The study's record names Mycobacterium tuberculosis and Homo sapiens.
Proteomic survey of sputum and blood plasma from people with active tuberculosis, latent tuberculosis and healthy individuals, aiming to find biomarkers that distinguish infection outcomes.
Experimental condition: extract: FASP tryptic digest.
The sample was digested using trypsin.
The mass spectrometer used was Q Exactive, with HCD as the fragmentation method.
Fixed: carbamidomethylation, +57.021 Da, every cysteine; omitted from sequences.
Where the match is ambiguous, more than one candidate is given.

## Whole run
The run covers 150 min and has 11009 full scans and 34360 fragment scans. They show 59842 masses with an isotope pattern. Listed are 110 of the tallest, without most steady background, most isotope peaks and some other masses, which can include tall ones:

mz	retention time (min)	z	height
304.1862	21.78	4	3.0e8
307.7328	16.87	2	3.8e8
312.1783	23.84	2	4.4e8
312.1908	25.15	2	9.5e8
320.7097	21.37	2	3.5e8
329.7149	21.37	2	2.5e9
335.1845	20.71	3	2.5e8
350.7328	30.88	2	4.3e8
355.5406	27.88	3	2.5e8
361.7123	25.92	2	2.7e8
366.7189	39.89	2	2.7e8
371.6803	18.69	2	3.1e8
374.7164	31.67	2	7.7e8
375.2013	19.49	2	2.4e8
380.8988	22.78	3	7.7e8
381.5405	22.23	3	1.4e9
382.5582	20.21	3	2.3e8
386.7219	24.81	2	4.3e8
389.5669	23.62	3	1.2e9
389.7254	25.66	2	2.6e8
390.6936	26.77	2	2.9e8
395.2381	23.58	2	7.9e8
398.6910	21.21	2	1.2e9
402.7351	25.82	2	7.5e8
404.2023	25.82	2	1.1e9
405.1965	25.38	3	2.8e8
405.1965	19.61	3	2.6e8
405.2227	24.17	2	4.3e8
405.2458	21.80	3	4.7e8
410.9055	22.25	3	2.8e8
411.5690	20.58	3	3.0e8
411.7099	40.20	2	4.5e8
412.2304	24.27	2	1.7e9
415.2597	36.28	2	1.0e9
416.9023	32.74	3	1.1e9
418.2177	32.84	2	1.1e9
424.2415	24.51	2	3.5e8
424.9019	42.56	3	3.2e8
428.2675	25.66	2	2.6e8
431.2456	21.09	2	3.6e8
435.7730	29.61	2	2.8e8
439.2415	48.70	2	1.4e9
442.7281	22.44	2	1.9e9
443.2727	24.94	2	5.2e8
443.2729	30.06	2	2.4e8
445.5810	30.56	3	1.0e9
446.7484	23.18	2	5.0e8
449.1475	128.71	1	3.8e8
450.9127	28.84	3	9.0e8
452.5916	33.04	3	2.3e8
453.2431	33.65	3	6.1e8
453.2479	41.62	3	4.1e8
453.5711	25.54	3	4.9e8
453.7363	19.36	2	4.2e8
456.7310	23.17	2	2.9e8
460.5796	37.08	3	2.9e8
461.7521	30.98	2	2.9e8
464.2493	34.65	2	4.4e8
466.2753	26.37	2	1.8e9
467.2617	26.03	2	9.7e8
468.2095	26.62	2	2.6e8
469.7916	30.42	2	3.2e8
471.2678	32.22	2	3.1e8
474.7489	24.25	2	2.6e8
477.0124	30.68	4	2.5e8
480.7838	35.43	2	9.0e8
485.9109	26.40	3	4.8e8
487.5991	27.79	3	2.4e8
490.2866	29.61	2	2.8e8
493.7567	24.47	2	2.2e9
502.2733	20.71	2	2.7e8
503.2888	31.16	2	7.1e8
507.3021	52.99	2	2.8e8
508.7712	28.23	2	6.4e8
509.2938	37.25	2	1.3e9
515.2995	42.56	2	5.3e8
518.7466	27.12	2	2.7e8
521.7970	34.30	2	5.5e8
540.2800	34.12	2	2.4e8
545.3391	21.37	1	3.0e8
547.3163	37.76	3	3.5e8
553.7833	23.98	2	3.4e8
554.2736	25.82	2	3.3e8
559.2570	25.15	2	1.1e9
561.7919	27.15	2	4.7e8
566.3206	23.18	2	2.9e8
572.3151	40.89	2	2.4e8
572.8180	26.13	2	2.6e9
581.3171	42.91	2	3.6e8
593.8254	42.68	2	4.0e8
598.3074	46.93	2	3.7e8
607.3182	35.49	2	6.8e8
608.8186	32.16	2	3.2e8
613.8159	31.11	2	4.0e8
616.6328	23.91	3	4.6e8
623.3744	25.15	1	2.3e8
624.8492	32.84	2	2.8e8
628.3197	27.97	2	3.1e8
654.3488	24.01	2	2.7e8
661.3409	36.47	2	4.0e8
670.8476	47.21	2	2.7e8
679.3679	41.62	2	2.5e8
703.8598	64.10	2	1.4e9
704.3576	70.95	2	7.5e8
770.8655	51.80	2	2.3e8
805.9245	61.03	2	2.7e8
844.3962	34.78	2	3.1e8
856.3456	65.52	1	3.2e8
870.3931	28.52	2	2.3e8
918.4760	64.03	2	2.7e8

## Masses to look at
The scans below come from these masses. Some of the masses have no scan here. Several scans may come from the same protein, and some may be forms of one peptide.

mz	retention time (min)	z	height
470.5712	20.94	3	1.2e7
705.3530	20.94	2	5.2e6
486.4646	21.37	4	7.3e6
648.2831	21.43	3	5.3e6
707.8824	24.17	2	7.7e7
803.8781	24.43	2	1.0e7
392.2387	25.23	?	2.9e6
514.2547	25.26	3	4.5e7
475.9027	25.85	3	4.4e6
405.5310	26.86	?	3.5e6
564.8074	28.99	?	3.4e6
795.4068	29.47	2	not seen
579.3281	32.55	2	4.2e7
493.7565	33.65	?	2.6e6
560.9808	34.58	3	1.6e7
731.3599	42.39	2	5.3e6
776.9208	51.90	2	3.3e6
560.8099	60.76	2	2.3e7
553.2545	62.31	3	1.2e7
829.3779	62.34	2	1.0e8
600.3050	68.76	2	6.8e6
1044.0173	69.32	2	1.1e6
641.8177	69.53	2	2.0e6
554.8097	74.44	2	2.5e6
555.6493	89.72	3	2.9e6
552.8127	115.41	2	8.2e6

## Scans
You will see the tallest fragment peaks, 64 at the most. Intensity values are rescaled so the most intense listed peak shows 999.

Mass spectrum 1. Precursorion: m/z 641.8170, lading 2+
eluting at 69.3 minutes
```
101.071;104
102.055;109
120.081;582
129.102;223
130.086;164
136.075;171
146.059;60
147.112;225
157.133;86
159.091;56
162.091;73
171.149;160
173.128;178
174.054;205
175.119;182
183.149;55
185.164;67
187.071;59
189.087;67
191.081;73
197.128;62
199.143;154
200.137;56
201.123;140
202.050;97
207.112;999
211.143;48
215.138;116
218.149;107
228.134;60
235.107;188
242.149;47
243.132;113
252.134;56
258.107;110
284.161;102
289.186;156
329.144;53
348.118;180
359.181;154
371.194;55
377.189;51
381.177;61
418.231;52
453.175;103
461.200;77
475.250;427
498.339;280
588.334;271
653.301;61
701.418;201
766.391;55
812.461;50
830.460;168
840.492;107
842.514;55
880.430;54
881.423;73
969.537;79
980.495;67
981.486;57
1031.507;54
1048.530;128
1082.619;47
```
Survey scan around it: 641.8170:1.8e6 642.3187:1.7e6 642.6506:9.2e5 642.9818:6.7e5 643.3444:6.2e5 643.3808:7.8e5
Peptide call: SFW[Dioxidation]ELIGEAAK, probability 0.90
Source protein: Protein S100-A14 (S100A14, Q9HCY8)
Labelled peaks:
- immonium E, 102.055
- immonium F, 120.081
- y1-H2O, 129.102
- y1-NH3, 130.086
- y1, 147.112
- immonium W, 159.091
- int(GE), 187.071
- y2-H2O, 200.137
- y2-NH3, 201.123
- a2, 207.112
- int(EL-CO), 215.138
- y2, 218.149
- b2, 235.107
- int(EL), 243.132
- int(GEA), 258.107
- y3, 289.186
- int(GEAA), 329.144
- int(W[Dioxidation]E), 348.118
- int(IGEA), 371.194
- y4, 418.231
- b3, 453.175
- int(W[Dioxidation]EL), 461.200
- y5, 475.250
- y6, 588.334
- y7, 701.418
- y8, 830.460
- y9-NH3, 1031.507
- y9, 1048.530

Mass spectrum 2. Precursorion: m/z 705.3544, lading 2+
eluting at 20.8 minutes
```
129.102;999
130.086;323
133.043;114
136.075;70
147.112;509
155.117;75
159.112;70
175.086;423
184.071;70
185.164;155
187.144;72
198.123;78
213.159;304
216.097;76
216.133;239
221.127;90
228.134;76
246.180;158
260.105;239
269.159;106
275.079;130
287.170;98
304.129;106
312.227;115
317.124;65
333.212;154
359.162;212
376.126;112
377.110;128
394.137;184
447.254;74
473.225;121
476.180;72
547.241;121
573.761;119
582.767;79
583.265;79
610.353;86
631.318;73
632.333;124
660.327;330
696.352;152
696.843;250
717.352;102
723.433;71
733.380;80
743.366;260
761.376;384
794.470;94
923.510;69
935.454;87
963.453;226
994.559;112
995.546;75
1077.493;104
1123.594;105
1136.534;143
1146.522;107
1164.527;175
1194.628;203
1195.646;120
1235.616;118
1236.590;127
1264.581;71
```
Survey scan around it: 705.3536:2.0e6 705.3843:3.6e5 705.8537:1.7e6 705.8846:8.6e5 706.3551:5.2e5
Peptide call: RSDTSLTW[Oxidation]NSVK, probability 0.90
Source protein: Lactotransferrin (LTF, P02788)
Labelled peaks:
- y1-H2O, 129.102
- y1-NH3, 130.086
- y1, 147.112
- y2, 246.180
- int(TW[Oxidation]), 304.129
- int(W[Oxidation]N), 317.124
- y3, 333.212
- b3, 359.162
- y4, 447.254
- b8-H2O²⁺, 473.225
- b5, 547.241
- b10-H2O²⁺, 573.761
- b10²⁺, 582.767
- b10²⁺ iso1, 583.265
- y5-H2O, 631.318
- a6, 632.333
- b6, 660.327
- precursor-H2O²⁺, 696.352
- precursor-NH3²⁺, 696.843
- a7, 733.380
- b7-H2O, 743.366
- b7, 761.376
- a8, 935.454
- b8, 963.453
- b9, 1077.493
- a10, 1136.534
- b10-H2O, 1146.522
- b10, 1164.527

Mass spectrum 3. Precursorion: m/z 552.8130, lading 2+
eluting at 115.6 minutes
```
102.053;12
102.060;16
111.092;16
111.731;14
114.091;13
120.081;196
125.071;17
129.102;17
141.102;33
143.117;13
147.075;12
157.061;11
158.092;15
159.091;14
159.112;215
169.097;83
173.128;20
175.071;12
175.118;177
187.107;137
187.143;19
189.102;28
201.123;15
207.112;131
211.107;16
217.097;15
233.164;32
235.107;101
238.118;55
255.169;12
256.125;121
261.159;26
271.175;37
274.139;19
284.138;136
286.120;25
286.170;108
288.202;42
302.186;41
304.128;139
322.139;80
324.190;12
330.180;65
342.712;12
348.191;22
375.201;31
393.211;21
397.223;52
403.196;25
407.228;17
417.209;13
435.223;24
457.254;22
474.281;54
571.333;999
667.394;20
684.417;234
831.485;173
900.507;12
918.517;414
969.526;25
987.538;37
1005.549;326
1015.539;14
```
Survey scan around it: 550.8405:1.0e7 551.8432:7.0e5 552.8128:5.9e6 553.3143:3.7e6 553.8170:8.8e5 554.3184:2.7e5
Peptide call: VSSFLPWIR, probability 0.99
Source protein: Cathepsin G (CTSG, P08311)
Labelled peaks:
- immonium F, 120.081
- int(SS-CO), 147.075
- int(SS-H2O), 157.061
- y1-NH3, 158.092
- immonium W, 159.091
- a2, 159.112
- b2-H2O, 169.097
- int(SS), 175.071
- y1, 175.118
- b2, 187.107
- int(SF-CO), 207.112
- int(SF-H2O), 217.097
- int(FL-CO), 233.164
- int(SF), 235.107
- int(FL), 261.159
- y2-NH3, 271.175
- b3, 274.139
- int(PW), 284.138
- y4²⁺, 286.170
- y2, 288.202
- int(SSF-H2O), 304.128
- int(SSF), 322.139
- int(SFL-H2O), 330.180
- y5²⁺, 342.712
- int(SFL), 348.191
- int(LPW), 397.223
- b4-H2O, 403.196
- int(SSFL), 435.223
- y3-NH3, 457.254
- y3, 474.281
- y4, 571.333
- y5-NH3, 667.394
- y5, 684.417
- y6, 831.485
- y7-H2O, 900.507
- y7, 918.517
- y8-H2O, 987.538
- y8, 1005.549

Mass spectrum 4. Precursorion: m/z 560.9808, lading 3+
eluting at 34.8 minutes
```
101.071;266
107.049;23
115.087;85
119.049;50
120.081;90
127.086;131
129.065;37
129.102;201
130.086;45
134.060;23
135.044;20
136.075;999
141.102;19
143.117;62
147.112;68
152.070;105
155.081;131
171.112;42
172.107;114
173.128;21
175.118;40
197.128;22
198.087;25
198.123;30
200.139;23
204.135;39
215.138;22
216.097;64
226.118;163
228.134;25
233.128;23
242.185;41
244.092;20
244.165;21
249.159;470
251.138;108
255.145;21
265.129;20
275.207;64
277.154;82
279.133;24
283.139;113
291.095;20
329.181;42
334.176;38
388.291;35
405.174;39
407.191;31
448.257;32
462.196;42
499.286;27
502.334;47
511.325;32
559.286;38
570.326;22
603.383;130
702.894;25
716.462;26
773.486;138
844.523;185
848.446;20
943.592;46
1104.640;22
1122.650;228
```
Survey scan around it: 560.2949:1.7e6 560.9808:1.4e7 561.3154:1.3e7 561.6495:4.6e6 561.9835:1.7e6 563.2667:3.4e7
Peptide call: no confident match

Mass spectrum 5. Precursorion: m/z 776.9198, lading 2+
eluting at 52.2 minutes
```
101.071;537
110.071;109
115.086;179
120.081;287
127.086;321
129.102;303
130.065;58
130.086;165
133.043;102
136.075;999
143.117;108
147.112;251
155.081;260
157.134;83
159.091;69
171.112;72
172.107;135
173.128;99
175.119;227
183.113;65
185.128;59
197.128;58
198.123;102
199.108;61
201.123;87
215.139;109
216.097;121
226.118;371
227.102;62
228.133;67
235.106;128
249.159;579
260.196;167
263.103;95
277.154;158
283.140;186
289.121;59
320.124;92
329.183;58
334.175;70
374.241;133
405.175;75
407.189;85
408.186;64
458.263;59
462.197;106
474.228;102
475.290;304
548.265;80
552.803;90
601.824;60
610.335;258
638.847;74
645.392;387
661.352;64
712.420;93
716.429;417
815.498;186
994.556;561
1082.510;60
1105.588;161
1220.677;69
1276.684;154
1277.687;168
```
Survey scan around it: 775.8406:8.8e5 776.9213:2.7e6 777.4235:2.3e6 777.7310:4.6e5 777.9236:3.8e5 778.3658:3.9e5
Peptide call: not identified

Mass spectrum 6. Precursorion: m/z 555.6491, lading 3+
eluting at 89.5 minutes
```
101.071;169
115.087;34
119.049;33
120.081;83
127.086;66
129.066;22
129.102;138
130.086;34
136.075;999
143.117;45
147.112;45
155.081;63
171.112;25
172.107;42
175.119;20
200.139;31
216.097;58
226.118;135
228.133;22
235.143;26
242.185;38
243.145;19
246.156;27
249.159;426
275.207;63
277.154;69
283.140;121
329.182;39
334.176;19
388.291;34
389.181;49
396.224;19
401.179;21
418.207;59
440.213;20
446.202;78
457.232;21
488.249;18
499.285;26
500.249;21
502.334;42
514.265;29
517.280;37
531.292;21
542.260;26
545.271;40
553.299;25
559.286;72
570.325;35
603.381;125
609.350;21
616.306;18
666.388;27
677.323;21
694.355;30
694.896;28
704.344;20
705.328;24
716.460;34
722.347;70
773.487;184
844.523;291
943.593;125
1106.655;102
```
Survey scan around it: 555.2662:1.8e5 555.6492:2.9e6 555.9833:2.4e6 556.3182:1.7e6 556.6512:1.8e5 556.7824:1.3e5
Peptide call: YLGPQYVAGITNLKK, probability 0.99
Source protein: Lactotransferrin (LTF, P02788)
Labelled peaks:
- immonium Q, 101.071
- int(GP-CO), 127.086
- int(AG), 129.066
- y1-H2O, 129.102
- y1-NH3, 130.086
- immonium Y, 136.075
- int(LG-CO), 143.117
- y1, 147.112
- int(GP), 155.081
- int(LG), 171.112
- int(NL-CO), 200.139
- int(TN), 216.097
- int(PQ), 226.118
- int(NL), 228.133
- int(LK), 242.185
- a2, 249.159
- y2, 275.207
- b2, 277.154
- int(GPQ), 283.140
- int(ITN), 329.182
- b3, 334.176
- y3, 388.291
- int(PQY), 389.181
- int(LGPQ), 396.224
- int(GPQY), 446.202
- int(PQYV), 488.249
- y4, 502.334
- a5, 531.292
- b5-NH3, 542.260
- b5, 559.286
- y5, 603.381
- y11-NH3²⁺, 609.350
- int(PQYVAG), 616.306
- y12²⁺, 666.388
- a6, 694.355
- y13²⁺, 694.896
- b6-H2O, 704.344
- b6-NH3, 705.328
- y6, 716.460
- b6, 722.347
- y7, 773.487
- y8, 844.523
- y9, 943.593
- y10, 1106.655

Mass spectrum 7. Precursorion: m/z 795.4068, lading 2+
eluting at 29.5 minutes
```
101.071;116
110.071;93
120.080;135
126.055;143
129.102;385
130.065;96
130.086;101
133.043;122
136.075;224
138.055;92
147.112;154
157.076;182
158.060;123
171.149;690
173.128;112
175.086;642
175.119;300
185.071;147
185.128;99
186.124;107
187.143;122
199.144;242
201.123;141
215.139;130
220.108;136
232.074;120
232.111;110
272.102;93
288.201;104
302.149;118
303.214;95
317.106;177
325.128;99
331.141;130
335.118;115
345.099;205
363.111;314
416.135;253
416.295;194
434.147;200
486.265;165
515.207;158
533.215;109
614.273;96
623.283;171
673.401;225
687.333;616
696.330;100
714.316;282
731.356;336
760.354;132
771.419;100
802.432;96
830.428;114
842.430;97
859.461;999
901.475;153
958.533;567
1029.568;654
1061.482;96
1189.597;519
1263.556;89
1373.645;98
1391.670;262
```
Peptide call: VVW[Oxidation]CAVGEQELRK, probability 0.90
Source protein: Lactotransferrin (LTF, P02788)
Labelled peaks:
- immonium Q, 101.071
- y1-H2O, 129.102
- y1-NH3, 130.086
- immonium C(cam), 133.043
- y1, 147.112
- a2, 171.149
- b2, 199.144
- int(CA), 232.074
- int(VW[Oxidation]), 302.149
- y2, 303.214
- int(CAV), 331.141
- int(W[Oxidation]C-CO), 335.118
- int(W[Oxidation]C), 363.111
- y3, 416.295
- int(W[Oxidation]CA), 434.147
- int(VW[Oxidation]CA), 533.215
- b5-H2O, 614.273
- y5, 673.401
- y11-H2O²⁺, 687.333
- y11²⁺, 696.330
- b6, 731.356
- y6, 802.432
- y7-NH3, 842.430
- y7, 859.461
- y8, 958.533
- y9, 1029.568
- y10, 1189.597
- y11-H2O, 1373.645
- y11, 1391.670

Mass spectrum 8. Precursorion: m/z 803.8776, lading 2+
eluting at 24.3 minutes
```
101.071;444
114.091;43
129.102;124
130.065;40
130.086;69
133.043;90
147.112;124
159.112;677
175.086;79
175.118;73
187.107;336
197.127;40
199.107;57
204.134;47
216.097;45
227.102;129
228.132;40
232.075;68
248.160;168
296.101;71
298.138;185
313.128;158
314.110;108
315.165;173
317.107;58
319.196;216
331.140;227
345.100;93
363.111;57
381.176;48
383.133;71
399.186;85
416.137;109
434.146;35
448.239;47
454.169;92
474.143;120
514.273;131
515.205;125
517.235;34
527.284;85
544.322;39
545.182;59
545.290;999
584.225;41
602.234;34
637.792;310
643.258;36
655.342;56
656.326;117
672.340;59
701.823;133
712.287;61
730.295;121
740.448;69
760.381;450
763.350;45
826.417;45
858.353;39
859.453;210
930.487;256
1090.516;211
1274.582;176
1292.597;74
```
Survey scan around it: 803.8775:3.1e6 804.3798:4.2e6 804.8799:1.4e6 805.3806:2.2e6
Peptide call: SVQW[Oxidation]CAVSQPEATK, probability 0.90
Source protein: Lactotransferrin (LTF, P02788)
Labelled peaks:
- immonium Q, 101.071
- y1-H2O, 129.102
- y1-NH3, 130.086
- immonium C(cam), 133.043
- y1, 147.112
- a2, 159.112
- b2, 187.107
- int(PE-CO), 199.107
- int(SQ), 216.097
- int(PE), 227.102
- int(VQ), 228.132
- int(CA), 232.075
- y2, 248.160
- b3-NH3, 298.138
- b3, 315.165
- y3, 319.196
- int(QW[Oxidation]), 331.140
- int(W[Oxidation]C), 363.111
- int(PEAT), 399.186
- int(W[Oxidation]CA), 434.146
- y4, 448.239
- b4, 517.235
- y5-H2O, 527.284
- y5, 545.290
- y11-H2O²⁺, 637.792
- y6-H2O, 655.342
- y6-NH3, 656.326
- y12-H2O²⁺, 701.823
- b6-H2O, 730.295
- y7, 760.381
- y8, 859.453
- y9, 930.487
- y10, 1090.516
- y11-H2O, 1274.582
- y11, 1292.597

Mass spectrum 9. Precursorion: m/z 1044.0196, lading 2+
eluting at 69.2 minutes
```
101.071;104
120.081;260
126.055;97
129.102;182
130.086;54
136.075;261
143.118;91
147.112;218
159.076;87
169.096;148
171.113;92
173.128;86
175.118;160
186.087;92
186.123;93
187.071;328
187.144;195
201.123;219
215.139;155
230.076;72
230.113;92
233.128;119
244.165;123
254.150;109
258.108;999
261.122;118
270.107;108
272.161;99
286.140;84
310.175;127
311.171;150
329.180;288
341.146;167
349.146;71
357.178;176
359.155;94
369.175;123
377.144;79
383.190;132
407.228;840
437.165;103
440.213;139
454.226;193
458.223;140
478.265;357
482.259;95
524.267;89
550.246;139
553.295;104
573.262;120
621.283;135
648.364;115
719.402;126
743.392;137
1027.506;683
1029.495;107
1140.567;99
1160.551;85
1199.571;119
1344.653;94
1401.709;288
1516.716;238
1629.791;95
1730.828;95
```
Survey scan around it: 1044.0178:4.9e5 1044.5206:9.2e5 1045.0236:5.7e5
Peptide call: no reliable match

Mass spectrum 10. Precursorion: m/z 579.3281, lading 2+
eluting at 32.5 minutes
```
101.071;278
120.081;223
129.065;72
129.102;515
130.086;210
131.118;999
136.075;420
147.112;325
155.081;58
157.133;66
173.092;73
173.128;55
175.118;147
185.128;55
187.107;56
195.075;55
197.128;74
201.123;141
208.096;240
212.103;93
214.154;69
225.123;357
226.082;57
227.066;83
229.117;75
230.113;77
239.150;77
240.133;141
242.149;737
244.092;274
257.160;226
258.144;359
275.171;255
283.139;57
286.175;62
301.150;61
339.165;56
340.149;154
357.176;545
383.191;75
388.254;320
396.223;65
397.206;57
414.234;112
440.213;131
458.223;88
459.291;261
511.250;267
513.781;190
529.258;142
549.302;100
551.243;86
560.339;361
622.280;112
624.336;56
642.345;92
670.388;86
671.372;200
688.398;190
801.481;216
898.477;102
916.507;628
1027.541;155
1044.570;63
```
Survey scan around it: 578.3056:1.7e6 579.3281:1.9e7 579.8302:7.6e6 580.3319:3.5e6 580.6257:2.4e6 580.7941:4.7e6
Peptide call: LQDLQTALQK, probability 0.99
Source protein: Keratin, type II cytoskeletal 2 oral (KRT76, Q01546) (or a close relative), a common contaminant
Labelled peaks:
- immonium Q, 101.071
- y1-H2O, 129.102
- y1-NH3, 130.086
- y1, 147.112
- int(TA-H2O), 155.081
- int(AL-CO), 157.133
- int(TA), 173.092
- int(AL), 185.128
- int(DL-CO), 201.123
- int(QT-H2O), 212.103
- a2, 214.154
- b2-NH3, 225.123
- int(DL), 229.117
- int(QT), 230.113
- b2, 242.149
- int(QD), 244.092
- y2-H2O, 257.160
- y2-NH3, 258.144
- y2, 275.171
- int(QTA-H2O), 283.139
- int(TAL), 286.175
- int(QTA), 301.150
- b3-H2O, 339.165
- b3-NH3, 340.149
- b3, 357.176
- y3, 388.254
- int(LQTA), 414.234
- int(DLQT), 458.223
- y4, 459.291
- y9-H2O²⁺, 513.781
- y5, 560.339
- y6-H2O, 670.388
- y6-NH3, 671.372
- y6, 688.398
- y7, 801.481
- y8, 916.507
- y9-NH3, 1027.541
- y9, 1044.570

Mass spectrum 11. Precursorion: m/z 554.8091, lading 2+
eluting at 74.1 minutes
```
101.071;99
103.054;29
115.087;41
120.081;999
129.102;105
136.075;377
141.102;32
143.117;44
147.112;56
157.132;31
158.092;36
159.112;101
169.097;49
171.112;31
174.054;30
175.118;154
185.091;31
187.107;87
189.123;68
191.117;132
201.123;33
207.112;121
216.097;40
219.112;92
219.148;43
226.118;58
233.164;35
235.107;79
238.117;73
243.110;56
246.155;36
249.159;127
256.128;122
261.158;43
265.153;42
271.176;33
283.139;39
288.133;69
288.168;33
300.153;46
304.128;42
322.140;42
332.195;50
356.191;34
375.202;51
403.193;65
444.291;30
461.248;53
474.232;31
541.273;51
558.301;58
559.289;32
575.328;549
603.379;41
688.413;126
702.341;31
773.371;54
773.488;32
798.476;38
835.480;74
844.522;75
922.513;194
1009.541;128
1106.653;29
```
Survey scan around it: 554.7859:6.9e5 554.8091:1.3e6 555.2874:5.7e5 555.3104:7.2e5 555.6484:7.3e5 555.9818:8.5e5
Compared with scan 3, the neutral mass is about 3.99 Da heavier. Shared peaks include scan 3's b2 and y1. Shifted by that mass, divided by the ion's charge: that scan's y4 to 575.328, y4²⁺ to 288.168, y5 to 688.413, y6 to 835.480, y7 to 922.513.
Peptide call: VSSFLPW[Trp->Kynurenin]IR, probability 0.90
Source protein: Cathepsin G (CTSG, P08311)
Labelled peaks:
- immonium F, 120.081
- y1-NH3, 158.092
- a2, 159.112
- b2-H2O, 169.097
- y1, 175.118
- b2, 187.107
- int(SF-CO), 207.112
- int(FL-CO), 233.164
- int(SF), 235.107
- b3-H2O, 256.128
- int(FL), 261.158
- y2-NH3, 271.176
- int(PW[Trp->Kynurenin]), 288.133
- y4²⁺, 288.168
- int(SSF-H2O), 304.128
- int(SSF), 322.140
- b4-H2O, 403.193
- y3-NH3, 461.248
- y4-NH3, 558.301
- y4, 575.328
- y5, 688.413
- y6, 835.480
- y7, 922.513
- y8, 1009.541

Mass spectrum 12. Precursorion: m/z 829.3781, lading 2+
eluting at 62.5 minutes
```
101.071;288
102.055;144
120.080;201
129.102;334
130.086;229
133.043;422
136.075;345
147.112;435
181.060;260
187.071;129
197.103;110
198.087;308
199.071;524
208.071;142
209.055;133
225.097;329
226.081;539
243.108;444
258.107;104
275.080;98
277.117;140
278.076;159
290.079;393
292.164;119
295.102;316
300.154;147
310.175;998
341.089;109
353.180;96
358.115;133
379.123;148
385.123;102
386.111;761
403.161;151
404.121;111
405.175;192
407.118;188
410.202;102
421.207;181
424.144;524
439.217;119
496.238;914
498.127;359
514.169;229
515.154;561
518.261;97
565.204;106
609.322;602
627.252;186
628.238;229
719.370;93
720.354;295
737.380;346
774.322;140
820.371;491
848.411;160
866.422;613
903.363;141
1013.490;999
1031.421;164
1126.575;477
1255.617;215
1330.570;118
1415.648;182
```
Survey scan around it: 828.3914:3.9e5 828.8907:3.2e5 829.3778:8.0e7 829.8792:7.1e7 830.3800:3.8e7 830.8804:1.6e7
Peptide call: QNCELFEQLGEYK, probability 0.99
Source protein: Albumin (ALB, P02768)
Labelled peaks:
- a1, 101.071
- immonium E, 102.055
- immonium F, 120.080
- y1-H2O, 129.102
- y1-NH3, 130.086
- immonium C(cam), 133.043
- immonium Y, 136.075
- y1, 147.112
- int(GE), 187.071
- b2-H2O, 225.097
- b2-NH3, 226.081
- b2, 243.108
- int(EQ), 258.107
- int(NC), 275.080
- int(FE), 277.117
- int(CE), 290.079
- y2-H2O, 292.164
- int(LGE), 300.154
- y2, 310.175
- b3-H2O, 385.123
- b3-NH3, 386.111
- int(CEL), 403.161
- int(NCE), 404.121
- int(FEQ), 405.175
- y3-H2O, 421.207
- y3, 439.217
- y4, 496.238
- b4-H2O, 514.169
- b4-NH3, 515.154
- int(LFEQ), 518.261
- y5, 609.322
- b5-H2O, 627.252
- b5-NH3, 628.238
- y6-H2O, 719.370
- y6-NH3, 720.354
- y6, 737.380
- b6-H2O, 774.322
- precursor-H2O²⁺, 820.371
- y7-H2O, 848.411
- y7, 866.422
- b7-H2O, 903.363
- y8, 1013.490
- b8-H2O, 1031.421
- y9, 1126.575
- y10, 1255.617
- b11-H2O, 1330.570
- y11, 1415.648

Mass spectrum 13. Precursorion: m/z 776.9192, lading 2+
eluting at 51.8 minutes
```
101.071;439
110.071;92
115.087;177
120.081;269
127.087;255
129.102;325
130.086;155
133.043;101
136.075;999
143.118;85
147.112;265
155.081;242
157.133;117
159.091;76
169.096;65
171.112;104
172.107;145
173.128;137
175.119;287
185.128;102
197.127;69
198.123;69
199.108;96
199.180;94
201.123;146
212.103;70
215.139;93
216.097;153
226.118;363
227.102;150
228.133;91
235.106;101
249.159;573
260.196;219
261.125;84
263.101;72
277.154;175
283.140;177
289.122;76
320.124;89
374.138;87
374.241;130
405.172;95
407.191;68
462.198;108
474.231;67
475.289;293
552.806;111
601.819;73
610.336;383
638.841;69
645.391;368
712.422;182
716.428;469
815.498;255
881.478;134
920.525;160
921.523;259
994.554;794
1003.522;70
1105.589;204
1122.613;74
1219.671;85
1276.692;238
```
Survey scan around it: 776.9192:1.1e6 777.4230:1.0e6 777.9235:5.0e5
Peptide call: not identified

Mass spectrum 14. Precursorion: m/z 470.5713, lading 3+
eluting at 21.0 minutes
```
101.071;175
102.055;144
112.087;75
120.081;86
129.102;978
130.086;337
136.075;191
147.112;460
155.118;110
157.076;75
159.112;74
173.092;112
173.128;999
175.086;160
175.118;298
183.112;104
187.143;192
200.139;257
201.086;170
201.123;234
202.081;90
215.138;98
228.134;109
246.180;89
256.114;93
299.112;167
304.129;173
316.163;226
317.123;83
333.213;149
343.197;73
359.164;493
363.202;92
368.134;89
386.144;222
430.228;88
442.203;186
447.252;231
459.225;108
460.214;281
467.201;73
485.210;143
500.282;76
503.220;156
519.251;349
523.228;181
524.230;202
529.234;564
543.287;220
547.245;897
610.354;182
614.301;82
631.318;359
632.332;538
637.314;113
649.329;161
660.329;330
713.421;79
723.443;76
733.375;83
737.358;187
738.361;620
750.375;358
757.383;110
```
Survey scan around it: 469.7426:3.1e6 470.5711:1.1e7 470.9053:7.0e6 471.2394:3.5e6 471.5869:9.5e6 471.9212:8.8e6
Same neutral mass as scan 2, in a different charge state and at about the same time. Shared peaks include scan 2's b3, b5, b6, y1, y2, y3 and y4.
Peptide call: RSDTSLTW[Oxidation]NSVK, probability 0.90
Source protein: Lactotransferrin (LTF, P02788)
Labelled peaks:
- immonium R-NH3, 112.087
- y1-H2O, 129.102
- y1-NH3, 130.086
- y1, 147.112
- y2, 246.180
- y5-H2O²⁺, 316.163
- y3, 333.213
- b3, 359.164
- y4-NH3, 430.228
- b4-H2O, 442.203
- y4, 447.252
- b4, 460.214
- int(W[Oxidation]NSV), 503.220
- a5, 519.251
- b5-H2O, 529.234
- b5, 547.245
- y5-H2O, 631.318
- a6, 632.332
- y5, 649.329
- b6, 660.329
- y6, 750.375

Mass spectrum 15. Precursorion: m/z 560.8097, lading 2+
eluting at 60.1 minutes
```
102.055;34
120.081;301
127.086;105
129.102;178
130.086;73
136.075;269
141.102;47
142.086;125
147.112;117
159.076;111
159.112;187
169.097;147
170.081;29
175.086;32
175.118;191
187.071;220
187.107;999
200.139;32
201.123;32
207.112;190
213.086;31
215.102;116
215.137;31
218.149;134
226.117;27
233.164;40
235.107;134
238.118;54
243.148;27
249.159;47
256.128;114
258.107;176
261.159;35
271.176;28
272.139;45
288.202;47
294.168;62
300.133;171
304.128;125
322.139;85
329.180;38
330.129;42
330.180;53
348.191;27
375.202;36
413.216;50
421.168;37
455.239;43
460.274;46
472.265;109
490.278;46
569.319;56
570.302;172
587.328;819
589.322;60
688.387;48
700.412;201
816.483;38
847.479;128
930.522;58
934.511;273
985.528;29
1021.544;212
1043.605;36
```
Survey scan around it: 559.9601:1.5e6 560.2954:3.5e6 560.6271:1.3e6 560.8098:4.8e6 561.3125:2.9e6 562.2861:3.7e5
Compared with scan 3, the neutral mass is about 15.99 Da heavier. Shared peaks include scan 3's b2, y1 and y2. Shifted by that mass, divided by the ion's charge: scan 3's y3 to 490.278, y4 to 587.328, y4²⁺ to 294.168, y5 to 700.412, y6 to 847.479.
Peptide call: VSSFLPW[Oxidation]IR, probability 0.75
Source protein: Cathepsin G (CTSG, P08311), if the peptide is right
Labelled peaks:
- immonium F, 120.081
- a2, 159.112
- b2-H2O, 169.097
- y1, 175.118
- b2, 187.107
- int(SF-CO), 207.112
- int(FL-CO), 233.164
- int(SF), 235.107
- b3-H2O, 256.128
- int(FL), 261.159
- y2-NH3, 271.176
- int(PW[Oxidation]-CO), 272.139
- y2, 288.202
- y4²⁺, 294.168
- int(PW[Oxidation]), 300.133
- int(SSF-H2O), 304.128
- int(SSF), 322.139
- int(SFL-H2O), 330.180
- int(SFL), 348.191
- int(LPW[Oxidation]), 413.216
- y3-H2O, 472.265
- y3, 490.278
- y4-H2O, 569.319
- y4-NH3, 570.302
- y4, 587.328
- y5, 700.412
- y6, 847.479
- y7, 934.511
- y8, 1021.544

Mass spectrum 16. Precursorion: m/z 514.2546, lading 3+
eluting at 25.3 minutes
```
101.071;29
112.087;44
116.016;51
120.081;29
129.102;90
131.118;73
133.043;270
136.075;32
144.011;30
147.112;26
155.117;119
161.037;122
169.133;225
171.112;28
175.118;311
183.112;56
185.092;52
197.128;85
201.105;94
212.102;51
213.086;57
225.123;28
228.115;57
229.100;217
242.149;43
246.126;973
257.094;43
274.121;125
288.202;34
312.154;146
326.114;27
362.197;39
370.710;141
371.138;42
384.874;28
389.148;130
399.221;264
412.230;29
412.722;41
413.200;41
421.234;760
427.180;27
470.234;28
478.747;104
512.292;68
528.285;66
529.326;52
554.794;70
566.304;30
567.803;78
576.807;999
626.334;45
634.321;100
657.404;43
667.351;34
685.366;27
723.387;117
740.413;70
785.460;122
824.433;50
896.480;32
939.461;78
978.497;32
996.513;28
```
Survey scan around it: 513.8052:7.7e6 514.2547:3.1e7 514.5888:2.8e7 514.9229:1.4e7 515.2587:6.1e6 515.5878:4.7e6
Peptide call: CLDPVDTPNPTRR, probability 0.99
Source protein: Antileukoproteinase (SLPI, P03973)
Labelled peaks:
- immonium R-NH3, 112.087
- a1, 133.043
- int(PV-CO), 169.133
- y1, 175.118
- int(DP-CO), 185.092
- int(PV), 197.128
- int(PN), 212.102
- int(DP), 213.086
- a2, 246.126
- b2, 274.121
- int(DPV), 312.154
- y6-NH3²⁺, 362.197
- y6²⁺, 370.710
- b3-H2O, 371.138
- y10³⁺, 384.874
- b3, 389.148
- y7-H2O²⁺, 412.230
- y7-NH3²⁺, 412.722
- int(PVDT), 413.200
- y7²⁺, 421.234
- int(DPVD), 427.180
- y8-NH3²⁺, 470.234
- y8²⁺, 478.747
- y4-NH3, 512.292
- y9²⁺, 528.285
- int(PNPTR), 566.304
- y10-H2O²⁺, 567.803
- y10²⁺, 576.807
- y5-NH3, 626.334
- y11²⁺, 634.321
- y6-NH3, 723.387
- y6, 740.413
- y7-NH3, 824.433
- y8-NH3, 939.461

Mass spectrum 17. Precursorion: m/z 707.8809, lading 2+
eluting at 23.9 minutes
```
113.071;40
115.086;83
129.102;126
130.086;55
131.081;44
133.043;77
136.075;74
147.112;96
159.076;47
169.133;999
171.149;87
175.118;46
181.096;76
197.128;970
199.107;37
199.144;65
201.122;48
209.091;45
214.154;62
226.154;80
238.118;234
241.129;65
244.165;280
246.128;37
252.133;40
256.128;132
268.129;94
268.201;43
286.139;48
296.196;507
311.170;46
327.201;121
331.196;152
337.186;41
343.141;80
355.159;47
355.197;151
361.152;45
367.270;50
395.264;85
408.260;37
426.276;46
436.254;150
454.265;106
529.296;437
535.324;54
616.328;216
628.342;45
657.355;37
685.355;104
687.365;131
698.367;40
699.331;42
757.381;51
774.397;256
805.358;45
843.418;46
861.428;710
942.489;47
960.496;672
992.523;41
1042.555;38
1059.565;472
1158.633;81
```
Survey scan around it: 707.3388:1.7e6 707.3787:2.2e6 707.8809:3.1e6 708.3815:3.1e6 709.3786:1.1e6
Peptide call: unassigned

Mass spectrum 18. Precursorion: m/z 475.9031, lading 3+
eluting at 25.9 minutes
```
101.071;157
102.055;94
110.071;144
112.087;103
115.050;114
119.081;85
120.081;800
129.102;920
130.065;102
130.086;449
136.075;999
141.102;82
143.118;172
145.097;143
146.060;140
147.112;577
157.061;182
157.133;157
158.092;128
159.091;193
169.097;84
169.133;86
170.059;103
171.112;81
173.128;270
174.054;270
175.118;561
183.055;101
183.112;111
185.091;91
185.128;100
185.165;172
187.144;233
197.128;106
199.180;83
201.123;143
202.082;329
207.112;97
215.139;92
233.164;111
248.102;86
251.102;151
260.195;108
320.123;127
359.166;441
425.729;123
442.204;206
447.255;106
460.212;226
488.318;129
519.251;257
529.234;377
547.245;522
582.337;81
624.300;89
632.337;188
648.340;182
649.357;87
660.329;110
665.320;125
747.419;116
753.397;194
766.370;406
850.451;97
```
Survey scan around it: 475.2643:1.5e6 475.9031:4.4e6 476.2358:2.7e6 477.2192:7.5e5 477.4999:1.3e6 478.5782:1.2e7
Relative to scan 2, this peptide measures about 15.99 Da heavier. The peaks in common include that scan's b3, b5, b6, y1 and y4.
Peptide call: RSDTSLTW[Dioxidation]NSVK, probability 0.90
Source protein: Lactotransferrin (LTF, P02788)
Labelled peaks:
- immonium R-NH3, 112.087
- y1-H2O, 129.102
- y1-NH3, 130.086
- y1, 147.112
- immonium W, 159.091
- b3, 359.166
- b4-H2O, 442.204
- y4, 447.255
- b4, 460.212
- a5, 519.251
- b5-H2O, 529.234
- b5, 547.245
- a6, 632.337
- b6, 660.329
- y5, 665.320
- y6, 766.370

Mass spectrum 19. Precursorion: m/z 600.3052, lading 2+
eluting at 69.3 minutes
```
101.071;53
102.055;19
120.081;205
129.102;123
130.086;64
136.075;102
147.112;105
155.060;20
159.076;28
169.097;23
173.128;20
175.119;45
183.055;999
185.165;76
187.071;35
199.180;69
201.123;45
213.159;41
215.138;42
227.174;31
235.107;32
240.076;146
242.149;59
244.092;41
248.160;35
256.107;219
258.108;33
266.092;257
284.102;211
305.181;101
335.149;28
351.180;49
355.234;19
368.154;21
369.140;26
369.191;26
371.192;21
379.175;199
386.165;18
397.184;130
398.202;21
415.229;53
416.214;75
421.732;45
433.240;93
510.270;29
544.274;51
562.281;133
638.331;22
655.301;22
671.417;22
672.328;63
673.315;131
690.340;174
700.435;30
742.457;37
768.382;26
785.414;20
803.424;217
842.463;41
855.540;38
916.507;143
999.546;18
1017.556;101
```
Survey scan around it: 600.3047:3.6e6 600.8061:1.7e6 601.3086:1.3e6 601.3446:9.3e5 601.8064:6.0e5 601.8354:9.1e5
Peptide call: none found

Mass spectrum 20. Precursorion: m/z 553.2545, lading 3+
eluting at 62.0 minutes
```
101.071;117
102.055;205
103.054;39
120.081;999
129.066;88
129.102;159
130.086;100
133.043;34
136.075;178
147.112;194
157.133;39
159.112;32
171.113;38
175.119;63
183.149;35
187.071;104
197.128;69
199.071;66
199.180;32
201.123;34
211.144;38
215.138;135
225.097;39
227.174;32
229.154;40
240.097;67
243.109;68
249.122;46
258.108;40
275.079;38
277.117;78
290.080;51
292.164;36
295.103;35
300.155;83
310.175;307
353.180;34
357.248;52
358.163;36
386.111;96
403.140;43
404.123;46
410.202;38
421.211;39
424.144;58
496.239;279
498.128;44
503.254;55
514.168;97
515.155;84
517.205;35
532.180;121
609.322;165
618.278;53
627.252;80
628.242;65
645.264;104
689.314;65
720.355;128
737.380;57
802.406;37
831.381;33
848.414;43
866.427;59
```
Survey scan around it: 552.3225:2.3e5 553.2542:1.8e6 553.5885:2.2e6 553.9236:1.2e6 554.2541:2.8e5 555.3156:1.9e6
Same neutral mass as scan 12, in a different charge state. Shared peaks include scan 12's b2, y1, y2, y4, y5, y6 and y7.
Peptide call: QNCELFEQLGEYK, probability 0.99
Source protein: Albumin (ALB, P02768)
Labelled peaks:
- a1, 101.071
- immonium E, 102.055
- immonium F, 120.081
- y1-H2O, 129.102
- y1-NH3, 130.086
- immonium C(cam), 133.043
- immonium Y, 136.075
- y1, 147.112
- int(LG), 171.113
- int(GE), 187.071
- b2-H2O, 225.097
- int(EQ-H2O), 240.097
- b2, 243.109
- int(FE-CO), 249.122
- int(EQ), 258.108
- int(NC), 275.079
- int(FE), 277.117
- int(CE), 290.080
- y2-H2O, 292.164
- int(LGE), 300.155
- y2, 310.175
- b3-NH3, 386.111
- b3, 403.140
- int(NCE), 404.123
- y3-H2O, 421.211
- y4, 496.239
- b4-H2O, 514.168
- b4-NH3, 515.155
- int(NCEL), 517.205
- b4, 532.180
- y5, 609.322
- b5-H2O, 627.252
- b5-NH3, 628.242
- b5, 645.264
- y6-NH3, 720.355
- y6, 737.380
- y7-H2O, 848.414
- y7, 866.427

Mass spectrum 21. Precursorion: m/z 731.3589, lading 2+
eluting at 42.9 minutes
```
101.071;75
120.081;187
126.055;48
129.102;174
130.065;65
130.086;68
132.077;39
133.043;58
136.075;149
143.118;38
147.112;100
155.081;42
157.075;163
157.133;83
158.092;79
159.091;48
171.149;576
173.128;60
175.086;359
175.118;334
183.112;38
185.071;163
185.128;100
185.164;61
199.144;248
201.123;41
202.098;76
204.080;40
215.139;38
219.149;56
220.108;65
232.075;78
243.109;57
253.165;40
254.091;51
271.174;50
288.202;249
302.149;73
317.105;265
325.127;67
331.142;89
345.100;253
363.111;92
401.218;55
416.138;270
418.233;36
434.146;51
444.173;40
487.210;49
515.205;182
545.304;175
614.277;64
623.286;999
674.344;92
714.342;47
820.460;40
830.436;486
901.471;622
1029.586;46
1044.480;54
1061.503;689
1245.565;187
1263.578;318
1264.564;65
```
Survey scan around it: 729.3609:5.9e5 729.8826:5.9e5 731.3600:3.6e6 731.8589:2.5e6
Relative to scan 7, this peptide measures about 128.10 Da lighter. The peaks in common include scan 7's b2. Moved by the same mass: scan 7's y2 to 175.118 (y1 here), y3 to 288.202 (y2 here), y5 to 545.304 (y4 here), y6 to 674.344 (y5 here), y8 to 830.436 (y7 here).
Peptide call: VVW[Oxidation]CAVGEQELR, probability 0.90
Source protein: Lactotransferrin (LTF, P02788)
Labelled peaks:
- immonium Q, 101.071
- immonium C(cam), 133.043
- y1-NH3, 158.092
- immonium W, 159.091
- a2, 171.149
- y1, 175.118
- b2, 199.144
- int(CA-CO), 204.080
- int(CA), 232.075
- y2-NH3, 271.174
- y2, 288.202
- int(VW[Oxidation]), 302.149
- int(CAV), 331.142
- int(W[Oxidation]C), 363.111
- b3, 401.218
- int(W[Oxidation]CA), 434.146
- int(GEQE), 444.173
- y4, 545.304
- b5-H2O, 614.277
- y10-H2O²⁺, 623.286
- y5, 674.344
- y6-NH3, 714.342
- y7, 830.436
- y8, 901.471
- y9-NH3, 1044.480
- y9, 1061.503
- y10-H2O, 1245.565
- y10, 1263.578

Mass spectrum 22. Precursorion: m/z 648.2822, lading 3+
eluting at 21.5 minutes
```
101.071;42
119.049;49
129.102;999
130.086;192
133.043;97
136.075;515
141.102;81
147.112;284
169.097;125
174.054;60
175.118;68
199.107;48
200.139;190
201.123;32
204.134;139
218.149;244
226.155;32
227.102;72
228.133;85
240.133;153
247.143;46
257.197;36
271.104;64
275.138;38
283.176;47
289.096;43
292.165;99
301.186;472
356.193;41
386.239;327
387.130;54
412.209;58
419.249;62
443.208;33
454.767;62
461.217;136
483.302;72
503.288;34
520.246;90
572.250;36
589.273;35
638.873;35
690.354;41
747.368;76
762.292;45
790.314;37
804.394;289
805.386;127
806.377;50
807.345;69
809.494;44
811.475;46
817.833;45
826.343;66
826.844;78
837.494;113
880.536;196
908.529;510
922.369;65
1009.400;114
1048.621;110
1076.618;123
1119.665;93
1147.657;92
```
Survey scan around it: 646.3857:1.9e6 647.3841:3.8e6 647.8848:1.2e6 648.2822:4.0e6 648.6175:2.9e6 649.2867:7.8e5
Peptide call: YKKPECQSDW[Dioxidation]QCPGK, probability 0.90
Source protein: Antileukoproteinase (SLPI, P03973)
Labelled peaks:
- immonium Q, 101.071
- y1-H2O, 129.102
- y1-NH3, 130.086
- immonium C(cam), 133.043
- immonium Y, 136.075
- y1, 147.112
- y2, 204.134
- b2-NH3, 275.138
- y3-H2O, 283.176
- b2, 292.165
- y3, 301.186
- int(PEC), 387.130
- y4-H2O, 443.208
- y4, 461.217
- y5-NH3, 572.250
- y5, 589.273
- y12²⁺, 762.292
- y6-NH3, 790.314
- b6, 806.377
- y6, 807.345
- y13-NH3²⁺, 817.833
- y13²⁺, 826.343
- y13²⁺ iso1, 826.844
- y7, 922.369
- y8, 1009.400

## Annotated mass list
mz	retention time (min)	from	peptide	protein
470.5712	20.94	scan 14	RSDTSLTW[Oxidation]NSVK	LTF
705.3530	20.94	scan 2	RSDTSLTW[Oxidation]NSVK	LTF
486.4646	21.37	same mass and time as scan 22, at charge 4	YKKPECQSDW[Dioxidation]QCPGK	SLPI
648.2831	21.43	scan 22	YKKPECQSDW[Dioxidation]QCPGK	SLPI
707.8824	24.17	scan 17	unknown	-
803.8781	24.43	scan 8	SVQW[Oxidation]CAVSQPEATK	LTF
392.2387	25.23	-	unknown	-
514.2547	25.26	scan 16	CLDPVDTPNPTRR	SLPI
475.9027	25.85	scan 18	RSDTSLTW[Dioxidation]NSVK	LTF
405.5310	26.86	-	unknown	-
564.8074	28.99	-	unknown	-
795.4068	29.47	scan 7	VVW[Oxidation]CAVGEQELRK	LTF
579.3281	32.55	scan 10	LQDLQTALQK	KRT76 (or a close relative), a contaminant
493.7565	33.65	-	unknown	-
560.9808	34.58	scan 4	unknown	-
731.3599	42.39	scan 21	VVW[Oxidation]CAVGEQELR	LTF
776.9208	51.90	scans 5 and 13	unknown	-
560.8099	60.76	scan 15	VSSFLPW[Oxidation]IR (uncertain)	CTSG, if the peptide is right
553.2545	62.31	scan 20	QNCELFEQLGEYK	ALB
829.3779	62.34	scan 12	QNCELFEQLGEYK	ALB
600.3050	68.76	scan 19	unknown	-
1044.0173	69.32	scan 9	unknown	-
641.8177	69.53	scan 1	SFW[Dioxidation]ELIGEAAK	S100A14
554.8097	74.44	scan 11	VSSFLPW[Trp->Kynurenin]IR	CTSG
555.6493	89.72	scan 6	YLGPQYVAGITNLKK	LTF
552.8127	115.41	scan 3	VSSFLPWIR	CTSG

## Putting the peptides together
- Scans 2, 6, 7, 8, 14, 18 and 21: 5 peptides of Lactotransferrin (LTF, P02788). These scans cover residues 24-37, 364-376, 462-473 and 681-695 of its 710 residues.
- Scans 16 and 22: 2 peptides of Antileukoproteinase (SLPI, P03973). These scans cover residues 46-60 and 72-84 of its 132 residues.